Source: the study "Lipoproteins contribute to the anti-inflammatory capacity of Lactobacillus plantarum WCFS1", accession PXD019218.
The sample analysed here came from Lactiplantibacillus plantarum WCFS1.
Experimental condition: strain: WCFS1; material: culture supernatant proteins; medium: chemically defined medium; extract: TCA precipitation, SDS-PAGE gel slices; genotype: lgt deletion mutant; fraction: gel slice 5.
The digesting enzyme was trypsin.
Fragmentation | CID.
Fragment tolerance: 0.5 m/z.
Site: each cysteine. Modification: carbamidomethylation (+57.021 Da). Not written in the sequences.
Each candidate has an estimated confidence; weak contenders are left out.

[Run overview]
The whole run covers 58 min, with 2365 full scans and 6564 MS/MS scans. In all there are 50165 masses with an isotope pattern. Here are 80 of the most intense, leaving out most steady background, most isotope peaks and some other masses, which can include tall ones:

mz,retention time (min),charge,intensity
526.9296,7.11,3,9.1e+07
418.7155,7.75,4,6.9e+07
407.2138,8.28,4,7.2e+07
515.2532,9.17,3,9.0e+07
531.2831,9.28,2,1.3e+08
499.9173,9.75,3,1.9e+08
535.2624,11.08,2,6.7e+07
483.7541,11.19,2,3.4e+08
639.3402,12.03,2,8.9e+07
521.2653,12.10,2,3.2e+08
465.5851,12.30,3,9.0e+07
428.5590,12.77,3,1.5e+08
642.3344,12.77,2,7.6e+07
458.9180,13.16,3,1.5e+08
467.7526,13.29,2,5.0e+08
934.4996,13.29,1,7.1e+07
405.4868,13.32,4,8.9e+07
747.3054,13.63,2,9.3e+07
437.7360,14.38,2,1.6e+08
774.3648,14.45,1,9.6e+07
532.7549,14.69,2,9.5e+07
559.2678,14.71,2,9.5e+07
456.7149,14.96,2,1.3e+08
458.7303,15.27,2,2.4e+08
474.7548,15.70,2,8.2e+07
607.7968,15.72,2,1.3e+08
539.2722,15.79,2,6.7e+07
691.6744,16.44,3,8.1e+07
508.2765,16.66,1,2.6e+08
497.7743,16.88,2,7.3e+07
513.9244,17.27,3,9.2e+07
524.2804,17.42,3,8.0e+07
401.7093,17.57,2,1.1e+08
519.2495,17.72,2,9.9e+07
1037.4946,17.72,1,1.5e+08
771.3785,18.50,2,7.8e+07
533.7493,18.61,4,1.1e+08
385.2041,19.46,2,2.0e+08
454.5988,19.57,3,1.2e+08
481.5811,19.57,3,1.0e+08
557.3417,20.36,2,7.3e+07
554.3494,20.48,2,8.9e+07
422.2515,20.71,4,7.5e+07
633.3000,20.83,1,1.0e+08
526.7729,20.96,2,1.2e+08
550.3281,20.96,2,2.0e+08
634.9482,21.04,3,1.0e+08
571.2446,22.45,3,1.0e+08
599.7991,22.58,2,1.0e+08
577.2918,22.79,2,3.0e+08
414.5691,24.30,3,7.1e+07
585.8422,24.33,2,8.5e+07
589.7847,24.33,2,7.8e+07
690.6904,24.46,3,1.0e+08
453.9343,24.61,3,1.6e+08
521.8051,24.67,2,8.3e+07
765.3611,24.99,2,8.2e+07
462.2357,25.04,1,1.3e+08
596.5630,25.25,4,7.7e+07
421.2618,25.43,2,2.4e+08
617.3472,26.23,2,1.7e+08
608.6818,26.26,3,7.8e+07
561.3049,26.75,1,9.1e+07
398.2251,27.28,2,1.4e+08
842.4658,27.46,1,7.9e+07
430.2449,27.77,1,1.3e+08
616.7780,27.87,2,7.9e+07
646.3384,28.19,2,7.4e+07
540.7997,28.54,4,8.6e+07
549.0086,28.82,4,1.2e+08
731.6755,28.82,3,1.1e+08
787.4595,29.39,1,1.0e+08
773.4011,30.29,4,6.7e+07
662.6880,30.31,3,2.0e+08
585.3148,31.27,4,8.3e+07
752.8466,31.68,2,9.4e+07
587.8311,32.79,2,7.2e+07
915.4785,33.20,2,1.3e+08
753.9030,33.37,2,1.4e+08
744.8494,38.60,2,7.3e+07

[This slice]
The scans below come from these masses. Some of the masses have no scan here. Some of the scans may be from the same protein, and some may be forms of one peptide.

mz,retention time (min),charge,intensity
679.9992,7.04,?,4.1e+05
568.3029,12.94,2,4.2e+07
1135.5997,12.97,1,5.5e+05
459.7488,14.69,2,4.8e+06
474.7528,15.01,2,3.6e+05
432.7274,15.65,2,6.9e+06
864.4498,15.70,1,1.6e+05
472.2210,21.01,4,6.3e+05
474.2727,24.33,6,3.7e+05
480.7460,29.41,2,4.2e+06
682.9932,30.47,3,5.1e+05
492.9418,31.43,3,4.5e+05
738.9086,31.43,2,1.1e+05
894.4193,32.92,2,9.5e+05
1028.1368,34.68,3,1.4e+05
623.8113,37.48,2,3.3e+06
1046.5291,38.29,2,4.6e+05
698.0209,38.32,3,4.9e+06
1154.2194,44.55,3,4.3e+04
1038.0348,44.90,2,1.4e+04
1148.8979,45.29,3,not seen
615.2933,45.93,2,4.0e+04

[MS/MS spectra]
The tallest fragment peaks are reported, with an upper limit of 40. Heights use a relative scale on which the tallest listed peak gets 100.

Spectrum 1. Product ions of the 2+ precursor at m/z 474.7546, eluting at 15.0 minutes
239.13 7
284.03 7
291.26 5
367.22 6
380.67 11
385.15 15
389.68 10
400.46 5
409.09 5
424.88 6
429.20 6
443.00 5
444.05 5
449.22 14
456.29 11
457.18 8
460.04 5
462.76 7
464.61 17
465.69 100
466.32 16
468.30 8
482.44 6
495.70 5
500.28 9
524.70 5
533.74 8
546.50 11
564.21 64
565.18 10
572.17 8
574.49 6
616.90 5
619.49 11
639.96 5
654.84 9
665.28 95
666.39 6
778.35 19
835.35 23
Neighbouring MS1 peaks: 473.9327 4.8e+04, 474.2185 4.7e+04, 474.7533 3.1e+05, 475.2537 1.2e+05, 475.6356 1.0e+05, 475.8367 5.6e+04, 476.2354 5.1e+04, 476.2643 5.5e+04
Peptide candidates: {"LGLTDSASGK": "99%"}
Protein: Extracellular protein, cell-wall anchored (lp_2145, F9UQ85)
Explained peaks: {"y3+": 291.26, "y5+": 449.22, "y6+": 564.21, "y7+": 665.28, "y8+": 778.35, "y8++": 389.68, "y9+": 835.35, "b3+": 284.03, "b4+": 385.15, "b5+": 500.28, "y8-H2O++": 380.67, "b4-H2O+": 367.22, "prec-H2O++": 465.69, "y6+ isotope": 565.18, "y7+ isotope": 666.39}

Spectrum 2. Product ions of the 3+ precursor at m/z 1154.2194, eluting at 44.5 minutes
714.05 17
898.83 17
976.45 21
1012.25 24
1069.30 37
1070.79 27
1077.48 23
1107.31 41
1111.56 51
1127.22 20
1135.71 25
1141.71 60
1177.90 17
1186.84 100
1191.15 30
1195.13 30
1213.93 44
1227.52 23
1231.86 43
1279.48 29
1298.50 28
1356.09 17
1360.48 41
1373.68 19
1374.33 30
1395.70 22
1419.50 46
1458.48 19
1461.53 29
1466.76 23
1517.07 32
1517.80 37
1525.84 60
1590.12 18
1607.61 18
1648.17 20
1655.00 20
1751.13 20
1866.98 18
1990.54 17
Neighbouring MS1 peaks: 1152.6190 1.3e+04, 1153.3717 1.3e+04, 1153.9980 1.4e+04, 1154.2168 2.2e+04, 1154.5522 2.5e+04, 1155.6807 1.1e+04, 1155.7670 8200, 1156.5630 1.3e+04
Peptide candidates: {"M(ox)NDWKDATLTEGYN(deam)GYTALASAGQYVNVYVK picked at isotope +1": "30%", "M(ox)NDWKDATLTEGYNGYTALASAGQYVNVYVK picked at isotope +2": "25%", "none of these": "45%"}
Protein: Extracellular protein, cell-wall anchored (lp_2145, F9UQ85), if the peptide is right
Explained peaks, taking the likeliest candidate: {"y8+": 1012.25, "y9+": 1069.30, "y11+": 1227.52, "y12+": 1298.50, "b26++": 1419.50, "b28++": 1525.84, "b29++": 1607.61, "b12-H2O+": 1360.48, "b22-H2O++": 1186.84, "b24-H2O++": 1279.48, "b28-H2O++": 1517.07}

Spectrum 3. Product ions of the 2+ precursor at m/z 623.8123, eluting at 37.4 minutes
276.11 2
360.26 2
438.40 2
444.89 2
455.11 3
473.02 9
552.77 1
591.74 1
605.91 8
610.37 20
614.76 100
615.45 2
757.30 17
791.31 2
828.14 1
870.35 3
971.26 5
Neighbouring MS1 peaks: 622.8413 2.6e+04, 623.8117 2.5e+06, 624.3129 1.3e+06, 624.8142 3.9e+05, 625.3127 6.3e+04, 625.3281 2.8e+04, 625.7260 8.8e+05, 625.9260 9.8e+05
Peptide candidates: {"QFTLFGDAGYK": "99%"}
Protein: FAD:protein FMN transferase (apbE1, F9UMN9)
Explained peaks: {"y4+": 438.40, "y6+": 610.37, "y7+": 757.30, "y8+": 870.35, "y9+": 971.26, "b2+": 276.11, "b4-NH3+": 473.02, "b7-H2O+": 791.31, "prec-H2O++": 614.76}

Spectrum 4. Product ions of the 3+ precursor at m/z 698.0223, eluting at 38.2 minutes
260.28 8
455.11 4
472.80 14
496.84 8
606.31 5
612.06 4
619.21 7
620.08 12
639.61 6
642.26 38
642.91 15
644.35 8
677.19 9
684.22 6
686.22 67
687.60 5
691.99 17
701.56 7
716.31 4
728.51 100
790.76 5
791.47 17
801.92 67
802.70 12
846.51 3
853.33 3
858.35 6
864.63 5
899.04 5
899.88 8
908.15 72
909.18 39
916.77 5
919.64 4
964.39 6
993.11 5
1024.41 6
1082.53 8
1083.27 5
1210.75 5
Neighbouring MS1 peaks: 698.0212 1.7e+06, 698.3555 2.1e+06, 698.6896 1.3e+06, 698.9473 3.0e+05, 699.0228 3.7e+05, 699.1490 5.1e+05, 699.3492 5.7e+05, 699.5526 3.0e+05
Peptide candidates: {"QFTLFGDAGYKYGPATDLK": "99%"}
Protein: FAD:protein FMN transferase (apbE1, F9UMN9)
Explained peaks: {"y2+": 260.28, "y6+": 644.35, "y7+": 701.56, "y8+": 864.63, "y9++": 496.84, "y12++": 642.26, "y14++": 728.51, "y15++": 801.92, "y16++": 858.35, "y8-H2O+": 846.51, "y17-H2O++": 899.88, "b7-H2O+": 791.47, "b10-H2O+": 1082.53, "b12-H2O++": 687.60, "b17-H2O++": 908.15}

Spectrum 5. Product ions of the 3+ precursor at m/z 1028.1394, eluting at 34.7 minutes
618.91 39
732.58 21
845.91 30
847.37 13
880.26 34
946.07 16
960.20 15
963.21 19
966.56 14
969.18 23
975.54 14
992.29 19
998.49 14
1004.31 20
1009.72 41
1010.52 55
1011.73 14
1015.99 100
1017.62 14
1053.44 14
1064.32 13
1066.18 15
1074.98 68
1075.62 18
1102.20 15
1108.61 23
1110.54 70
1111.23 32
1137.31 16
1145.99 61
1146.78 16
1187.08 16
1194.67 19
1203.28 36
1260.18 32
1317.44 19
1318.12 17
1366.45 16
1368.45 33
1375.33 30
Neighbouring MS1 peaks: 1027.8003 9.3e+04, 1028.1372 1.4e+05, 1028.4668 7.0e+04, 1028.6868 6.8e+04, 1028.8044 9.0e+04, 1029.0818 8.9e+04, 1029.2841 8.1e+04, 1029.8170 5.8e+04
Peptide candidates: {"ASSTTDNNAANDNDNLNIKIDGNFNDWK picked at isotope +1": "80%", "ASSTTDNN(deam)AANDNDNLNIKIDGNFNDWK": "10%", "ASSTTDN(deam)NAANDNDNLNIKIDGNFNDWK": "10%"}
Protein: Extracellular protein, cell-wall anchored (lp_2145, F9UQ85)
Explained peaks, taking the likeliest candidate: {"y7+": 880.26, "y9+": 1108.61, "y10++": 618.91, "y12++": 732.58, "y14++": 845.91, "y18++": 1074.98, "y19++": 1110.54, "y20++": 1145.99, "y21++": 1203.28, "y22++": 1260.18, "y24++": 1368.45, "y27+++": 1004.31, "b23++": 1187.08, "b26++": 1375.33, "y18-H2O++": 1066.18, "y23++ or b25++": 1317.44}

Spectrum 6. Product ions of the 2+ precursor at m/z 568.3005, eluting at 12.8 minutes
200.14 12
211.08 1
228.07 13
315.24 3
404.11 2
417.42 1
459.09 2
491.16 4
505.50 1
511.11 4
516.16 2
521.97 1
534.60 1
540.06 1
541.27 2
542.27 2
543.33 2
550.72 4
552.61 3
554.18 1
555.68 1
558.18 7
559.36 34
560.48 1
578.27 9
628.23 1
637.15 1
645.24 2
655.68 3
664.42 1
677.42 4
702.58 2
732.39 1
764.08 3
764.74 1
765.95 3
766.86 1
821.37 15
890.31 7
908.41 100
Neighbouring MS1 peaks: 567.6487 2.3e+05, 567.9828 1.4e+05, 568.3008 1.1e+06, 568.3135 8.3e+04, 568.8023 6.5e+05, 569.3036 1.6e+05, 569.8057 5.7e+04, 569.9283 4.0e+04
Peptide candidates: {"NISGSVSSGTVK": "99%"}
Protein: Extracellular protein, cell-wall anchored (lp_2145, F9UQ85)
Explained peaks: {"y5+": 491.16, "y6+": 578.27, "y7+": 677.42, "y9+": 821.37, "y10+": 908.41, "b2+": 228.07, "b3+": 315.24, "b6+": 558.18, "b7+": 645.24, "b10+": 890.31, "a2+": 200.14, "prec-H2O++": 559.36}

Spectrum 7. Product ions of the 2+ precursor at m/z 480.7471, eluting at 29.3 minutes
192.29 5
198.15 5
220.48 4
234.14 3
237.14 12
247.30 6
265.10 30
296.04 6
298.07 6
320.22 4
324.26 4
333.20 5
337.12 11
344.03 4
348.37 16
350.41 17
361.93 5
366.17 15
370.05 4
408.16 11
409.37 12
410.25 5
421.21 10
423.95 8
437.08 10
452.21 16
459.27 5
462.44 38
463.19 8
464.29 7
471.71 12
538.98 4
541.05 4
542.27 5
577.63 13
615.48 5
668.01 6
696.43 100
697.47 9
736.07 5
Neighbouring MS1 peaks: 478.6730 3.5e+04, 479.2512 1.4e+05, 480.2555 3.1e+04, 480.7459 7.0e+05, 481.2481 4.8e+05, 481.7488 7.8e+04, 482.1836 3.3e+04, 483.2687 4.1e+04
Peptide candidates: {"TYYIWSK": "55%", "none of these": "45%"}
Protein: Extracellular protein, cell-wall anchored (lp_2145, F9UQ85), if the peptide is right
Explained peaks: {"y2+": 234.14, "y5+": 696.43, "b2+": 265.10, "y6-H2O++": 421.21, "b2-H2O+": 247.30, "a2+": 237.14, "prec-H2O++": 471.71, "y5+ isotope": 697.47}

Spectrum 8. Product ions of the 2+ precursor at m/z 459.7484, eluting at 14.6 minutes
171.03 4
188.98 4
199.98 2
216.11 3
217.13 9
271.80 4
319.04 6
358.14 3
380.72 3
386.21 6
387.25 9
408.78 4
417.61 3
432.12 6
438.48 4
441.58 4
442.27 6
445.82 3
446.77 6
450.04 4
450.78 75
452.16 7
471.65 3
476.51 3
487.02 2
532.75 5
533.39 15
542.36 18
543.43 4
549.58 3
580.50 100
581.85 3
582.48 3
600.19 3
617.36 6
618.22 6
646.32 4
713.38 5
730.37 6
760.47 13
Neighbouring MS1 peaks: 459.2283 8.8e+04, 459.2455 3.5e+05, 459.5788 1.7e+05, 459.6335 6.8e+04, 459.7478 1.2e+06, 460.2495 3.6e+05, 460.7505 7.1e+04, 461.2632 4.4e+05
Peptide candidates: {"SANITIDGK": "99%"}
Protein: Extracellular protein, cell-wall anchored (lp_2145, F9UQ85)
Explained peaks: {"y3+": 319.04, "y4+": 432.12, "y5+": 533.39, "y6+": 646.32, "y7+": 760.47, "b4+": 386.21, "b6+": 600.19, "b6-H2O+": 582.48, "prec-H2O++": 450.78}

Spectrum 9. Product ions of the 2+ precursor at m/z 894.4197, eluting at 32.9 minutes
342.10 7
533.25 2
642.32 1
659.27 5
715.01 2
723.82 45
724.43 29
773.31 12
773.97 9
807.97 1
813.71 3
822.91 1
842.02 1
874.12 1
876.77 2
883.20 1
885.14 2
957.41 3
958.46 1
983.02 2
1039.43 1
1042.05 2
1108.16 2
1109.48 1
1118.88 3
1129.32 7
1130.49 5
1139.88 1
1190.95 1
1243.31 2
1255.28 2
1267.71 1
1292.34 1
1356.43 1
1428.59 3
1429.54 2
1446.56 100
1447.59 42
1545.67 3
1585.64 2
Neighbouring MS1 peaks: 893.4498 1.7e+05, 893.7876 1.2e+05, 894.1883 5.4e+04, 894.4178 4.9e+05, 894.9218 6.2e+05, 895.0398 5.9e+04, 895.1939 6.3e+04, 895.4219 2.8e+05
Peptide candidates: {"NGAVPGYGDYNFTIDGK": "99%"}
Protein: Extracellular protein, cell-wall anchored (lp_2145, F9UQ85)
Explained peaks: {"y5+": 533.25, "y8+": 957.41, "y10+": 1129.32, "y13+": 1446.56, "y13++": 723.82, "y14+": 1545.67, "y14++": 773.31, "b4+": 342.10, "b7+": 659.27, "y13-H2O+": 1428.59, "y13-H2O++": 715.01, "y8+ isotope": 958.46, "y10+ isotope": 1130.49, "y13+ isotope": 1447.59}

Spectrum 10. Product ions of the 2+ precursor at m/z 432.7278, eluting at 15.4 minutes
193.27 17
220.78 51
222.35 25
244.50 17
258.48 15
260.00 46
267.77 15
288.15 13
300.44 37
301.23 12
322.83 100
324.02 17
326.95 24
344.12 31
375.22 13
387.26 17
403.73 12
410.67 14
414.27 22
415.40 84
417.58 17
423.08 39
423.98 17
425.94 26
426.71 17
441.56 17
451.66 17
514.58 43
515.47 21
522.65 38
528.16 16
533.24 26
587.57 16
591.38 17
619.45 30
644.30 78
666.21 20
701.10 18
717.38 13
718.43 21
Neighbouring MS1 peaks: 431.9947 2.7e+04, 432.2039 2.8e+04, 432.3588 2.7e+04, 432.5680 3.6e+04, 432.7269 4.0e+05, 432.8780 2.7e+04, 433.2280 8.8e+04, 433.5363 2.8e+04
Against scan 4, the neutral mass is about 1227.60 Da lighter. Recurring here: that scan's y2+, y6+ and y7+.
Peptide candidates: {"YGPATDLK": "95%"}
Protein: FAD:protein FMN transferase (apbE1, F9UMN9)
Explained peaks: {"y2+": 260.00, "y3+": 375.22, "y6+": 644.30, "y6++": 322.83, "y7+": 701.10, "b2+": 220.78}

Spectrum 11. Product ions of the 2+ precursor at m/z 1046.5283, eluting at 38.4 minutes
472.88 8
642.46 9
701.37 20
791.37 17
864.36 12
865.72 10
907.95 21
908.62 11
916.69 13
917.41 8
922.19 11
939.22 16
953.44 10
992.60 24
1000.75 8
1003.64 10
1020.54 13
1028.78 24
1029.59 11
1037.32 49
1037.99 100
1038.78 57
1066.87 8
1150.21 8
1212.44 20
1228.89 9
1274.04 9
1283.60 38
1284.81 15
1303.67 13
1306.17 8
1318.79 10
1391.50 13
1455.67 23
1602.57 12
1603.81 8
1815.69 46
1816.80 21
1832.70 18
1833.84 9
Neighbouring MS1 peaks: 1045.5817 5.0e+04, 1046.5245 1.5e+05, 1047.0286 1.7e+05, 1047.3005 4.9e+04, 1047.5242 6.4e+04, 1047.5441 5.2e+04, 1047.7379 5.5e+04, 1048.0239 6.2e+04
The same neutral mass as scan 4, at another charge and at about the same time. The peaks in common include that scan's y7+, y8+ and y12++.
Peptide candidates: {"QFTLFGDAGYKYGPATDLK": "99%"}
Protein: FAD:protein FMN transferase (apbE1, F9UMN9)
Explained peaks: {"y7+": 701.37, "y8+": 864.36, "y9+": 992.60, "y11+": 1212.44, "y12+": 1283.60, "y12++": 642.46, "y14+": 1455.67, "y15+": 1602.57, "b12+": 1391.50, "b17+": 1832.70, "b17++": 917.41, "b7-H2O+": 791.37, "b17-NH3+": 1815.69, "prec-H2O++": 1037.32, "b17+ isotope": 1833.84}

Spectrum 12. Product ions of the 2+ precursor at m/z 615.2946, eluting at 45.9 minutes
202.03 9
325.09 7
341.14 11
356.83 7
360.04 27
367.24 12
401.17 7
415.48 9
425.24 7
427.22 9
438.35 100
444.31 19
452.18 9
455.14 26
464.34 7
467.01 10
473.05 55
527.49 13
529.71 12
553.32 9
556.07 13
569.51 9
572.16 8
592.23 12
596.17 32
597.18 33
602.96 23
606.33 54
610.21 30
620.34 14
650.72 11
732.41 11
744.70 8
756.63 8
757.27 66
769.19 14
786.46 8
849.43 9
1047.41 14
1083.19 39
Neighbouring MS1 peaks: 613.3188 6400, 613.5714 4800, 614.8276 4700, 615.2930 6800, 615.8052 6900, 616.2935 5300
Relative to scan 3, this peptide measures about 17.04 Da lighter. The peaks in common include scan 3's y4+, y6+ and y7+.
Peptide candidates: {"(pyro)-QFTLFGDAGYK": "99%"}
Protein: FAD:protein FMN transferase (apbE1, F9UMN9)
Explained peaks: {"y3+": 367.24, "y4+": 438.35, "y5+": 553.32, "y6+": 610.21, "y7+": 757.27, "b3+": 360.04, "b4+": 473.05, "b5+": 620.34, "b10+": 1083.19, "b4-H2O+": 455.14, "y6-H2O+ or a5+": 592.23, "prec-H2O++": 606.33}

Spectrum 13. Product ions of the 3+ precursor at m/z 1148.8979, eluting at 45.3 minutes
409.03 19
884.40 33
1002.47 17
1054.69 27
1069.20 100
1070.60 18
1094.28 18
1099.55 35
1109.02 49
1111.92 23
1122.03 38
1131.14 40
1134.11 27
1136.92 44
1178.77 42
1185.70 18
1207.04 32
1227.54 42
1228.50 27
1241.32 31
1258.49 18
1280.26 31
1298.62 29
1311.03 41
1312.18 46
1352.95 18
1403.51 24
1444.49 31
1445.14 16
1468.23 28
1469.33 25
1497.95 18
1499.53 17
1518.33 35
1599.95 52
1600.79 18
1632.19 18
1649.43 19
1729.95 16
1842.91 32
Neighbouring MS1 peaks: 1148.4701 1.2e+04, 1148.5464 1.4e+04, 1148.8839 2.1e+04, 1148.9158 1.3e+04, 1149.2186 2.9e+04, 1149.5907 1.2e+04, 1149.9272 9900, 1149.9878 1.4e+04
Peptide candidates: {"MNDWKDATLTEGYN(deam)GYTALASAGQYVNVYVK picked at isotope +1": "55%", "MN(deam)DWKDATLTEGYNGYTALASAGQYVNVYVK picked at isotope +1": "30%", "none of these": "15%"}
Protein: Extracellular protein, cell-wall anchored (lp_2145, F9UQ85)
Explained peaks, taking the likeliest candidate: {"y3+": 409.03, "y7+": 884.40, "y11+": 1227.54, "y12+": 1298.62, "y23++": 1241.32, "b20++": 1109.02, "b24++": 1280.26, "b28++": 1518.33, "b30++": 1649.43, "b25-H2O++": 1352.95, "y29++ or b29++": 1599.95, "y11+ isotope": 1228.50}

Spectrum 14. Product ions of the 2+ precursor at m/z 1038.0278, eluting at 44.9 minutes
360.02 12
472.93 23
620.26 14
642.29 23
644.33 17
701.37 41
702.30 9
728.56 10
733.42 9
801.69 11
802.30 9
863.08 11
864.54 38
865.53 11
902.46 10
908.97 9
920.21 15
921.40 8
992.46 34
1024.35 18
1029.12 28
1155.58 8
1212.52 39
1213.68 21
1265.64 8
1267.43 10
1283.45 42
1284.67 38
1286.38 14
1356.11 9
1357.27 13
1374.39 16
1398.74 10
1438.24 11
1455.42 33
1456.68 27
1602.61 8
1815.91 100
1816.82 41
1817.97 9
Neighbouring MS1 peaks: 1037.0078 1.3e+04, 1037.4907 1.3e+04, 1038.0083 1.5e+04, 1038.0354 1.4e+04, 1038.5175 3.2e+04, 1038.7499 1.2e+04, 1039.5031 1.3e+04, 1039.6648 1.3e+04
Relative to scan 11, the neutral mass is about 17.00 Da lighter. Shared peaks include scan 11's y7+, y8+, y9+, y11+, y12+, y12++, y14+ and y15+. Moved by the same mass: that scan's b12+ to 1374.39, b17+ to 1815.91.
Peptide candidates: {"(pyro)-QFTLFGDAGYKYGPATDLK": "90%"}
Protein: FAD:protein FMN transferase (apbE1, F9UMN9)
Explained peaks: {"y6+": 644.33, "y7+": 701.37, "y8+": 864.54, "y9+": 992.46, "y10+": 1155.58, "y11+": 1212.52, "y12+": 1283.45, "y12++": 642.29, "y13+": 1398.74, "y14+": 1455.42, "y14++": 728.56, "y15+": 1602.61, "y15++": 801.69, "y17+": 1816.82, "y17++": 908.97, "b3+": 360.02, "b4+": 472.93, "b5+": 620.26, "b8+": 863.08, "b9+": 920.21, "b12+": 1374.39, "b17+": 1815.91, "y12-H2O+": 1265.64, "b9-H2O+": 902.46, "prec-H2O++": 1029.12, "y7+ isotope": 702.30, "y8+ isotope": 865.53, "b9+ isotope": 921.40, "y11+ isotope": 1213.68, "y17+ isotope": 1817.97}

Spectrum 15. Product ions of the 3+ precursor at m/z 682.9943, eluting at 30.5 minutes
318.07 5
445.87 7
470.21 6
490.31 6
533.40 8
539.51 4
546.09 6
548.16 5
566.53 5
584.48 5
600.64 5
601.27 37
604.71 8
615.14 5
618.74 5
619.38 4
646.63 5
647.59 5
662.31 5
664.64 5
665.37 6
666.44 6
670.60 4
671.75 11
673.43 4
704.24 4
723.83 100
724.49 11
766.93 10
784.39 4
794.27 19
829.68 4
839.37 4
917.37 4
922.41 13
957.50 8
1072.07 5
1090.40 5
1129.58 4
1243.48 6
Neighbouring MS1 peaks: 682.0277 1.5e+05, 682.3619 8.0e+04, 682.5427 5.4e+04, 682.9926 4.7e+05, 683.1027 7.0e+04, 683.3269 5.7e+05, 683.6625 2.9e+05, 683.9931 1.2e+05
Relative to scan 9, this peptide measures about 259.14 Da heavier. The peaks in common include scan 9's y5+, y8+, y10+ and y13++. Shifted by that mass: that scan's b4+ to 601.27 (b6+ here).
Peptide candidates: {"MKNGAVPGYGDYNFTIDGK": "90%"}
Protein: Extracellular protein, cell-wall anchored (lp_2145, F9UQ85)
Explained peaks: {"y5+": 533.40, "y7+": 794.27, "y8+": 957.50, "y10+": 1129.58, "y13++": 723.83, "b6+": 601.27, "b11+": 1090.40, "b17++": 922.41, "y6-H2O+": 662.31}

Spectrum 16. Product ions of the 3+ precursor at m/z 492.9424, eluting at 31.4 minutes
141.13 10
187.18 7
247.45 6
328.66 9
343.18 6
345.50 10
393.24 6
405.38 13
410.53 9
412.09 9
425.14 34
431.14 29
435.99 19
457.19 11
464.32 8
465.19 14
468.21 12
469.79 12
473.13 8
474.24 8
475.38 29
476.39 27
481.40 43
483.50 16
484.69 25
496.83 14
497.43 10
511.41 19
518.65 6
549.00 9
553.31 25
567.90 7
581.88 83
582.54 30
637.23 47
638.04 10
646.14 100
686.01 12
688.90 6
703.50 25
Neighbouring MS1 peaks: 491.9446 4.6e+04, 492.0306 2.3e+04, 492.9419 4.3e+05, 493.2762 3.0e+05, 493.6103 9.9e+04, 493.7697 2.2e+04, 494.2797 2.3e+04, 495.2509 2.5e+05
Peptide candidates: {"ADQGIGAIFITKDK": "90%"}
Protein: FAD:protein FMN transferase (apbE1, F9UMN9)
Explained peaks: {"y9++": 496.83, "y10++": 553.31, "y11++": 581.88, "y12++": 646.14, "y12+++": 431.14, "y13++": 703.50, "b2+": 187.18, "y4-H2O+": 473.13, "y4-NH3+": 474.24, "y8++ or b5-NH3+": 468.21}

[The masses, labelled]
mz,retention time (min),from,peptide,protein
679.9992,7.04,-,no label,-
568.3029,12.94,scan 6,NISGSVSSGTVK,"Extracellular protein, cell-wall anchored (F9UQ85)"
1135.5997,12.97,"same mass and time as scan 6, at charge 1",NISGSVSSGTVK,"Extracellular protein, cell-wall anchored (F9UQ85)"
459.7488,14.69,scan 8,SANITIDGK,"Extracellular protein, cell-wall anchored (F9UQ85)"
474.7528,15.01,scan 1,LGLTDSASGK,"Extracellular protein, cell-wall anchored (F9UQ85)"
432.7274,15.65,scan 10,YGPATDLK,apbE1
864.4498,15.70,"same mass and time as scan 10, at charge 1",YGPATDLK,apbE1
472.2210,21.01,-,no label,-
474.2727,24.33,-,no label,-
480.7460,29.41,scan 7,TYYIWSK (uncertain),"Extracellular protein, cell-wall anchored (F9UQ85), if the peptide is right"
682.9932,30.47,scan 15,MKNGAVPGYGDYNFTIDGK,"Extracellular protein, cell-wall anchored (F9UQ85)"
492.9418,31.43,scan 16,ADQGIGAIFITKDK,apbE1
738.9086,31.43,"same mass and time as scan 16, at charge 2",ADQGIGAIFITKDK,apbE1
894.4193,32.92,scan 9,NGAVPGYGDYNFTIDGK,"Extracellular protein, cell-wall anchored (F9UQ85)"
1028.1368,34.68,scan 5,ASSTTDNNAANDNDNLNIKIDGNFNDWK picked at isotope +1 (uncertain),"Extracellular protein, cell-wall anchored (F9UQ85)"
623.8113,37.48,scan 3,QFTLFGDAGYK,apbE1
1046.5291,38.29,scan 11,QFTLFGDAGYKYGPATDLK,apbE1
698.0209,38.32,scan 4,QFTLFGDAGYKYGPATDLK,apbE1
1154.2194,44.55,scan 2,M(ox)NDWKDATLTEGYN(deam)GYTALASAGQYVNVYVK picked at isotope +1 (only a guess),"Extracellular protein, cell-wall anchored (F9UQ85), if the peptide is right"
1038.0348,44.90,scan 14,(pyro)-QFTLFGDAGYKYGPATDLK,apbE1
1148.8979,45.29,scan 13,MNDWKDATLTEGYN(deam)GYTALASAGQYVNVYVK picked at isotope +1 (uncertain),"Extracellular protein, cell-wall anchored (F9UQ85)"
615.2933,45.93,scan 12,(pyro)-QFTLFGDAGYK,apbE1

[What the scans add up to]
- Scans 1, 5, 6, 8, 9, 13 and 15: 7 peptides of Extracellular protein, cell-wall anchored (lp_2145, F9UQ85). These scans cover residues 34-92, 100-111, 152-161 and 236-263 of its 433 residues. Scans 2 and 7 may belong here too.
- Scans 3, 4, 10, 11, 12, 14 and 16: 4 peptides of FAD:protein FMN transferase (apbE1, F9UMN9). These scans cover residues 355-368 and 379-397 of its 397 residues.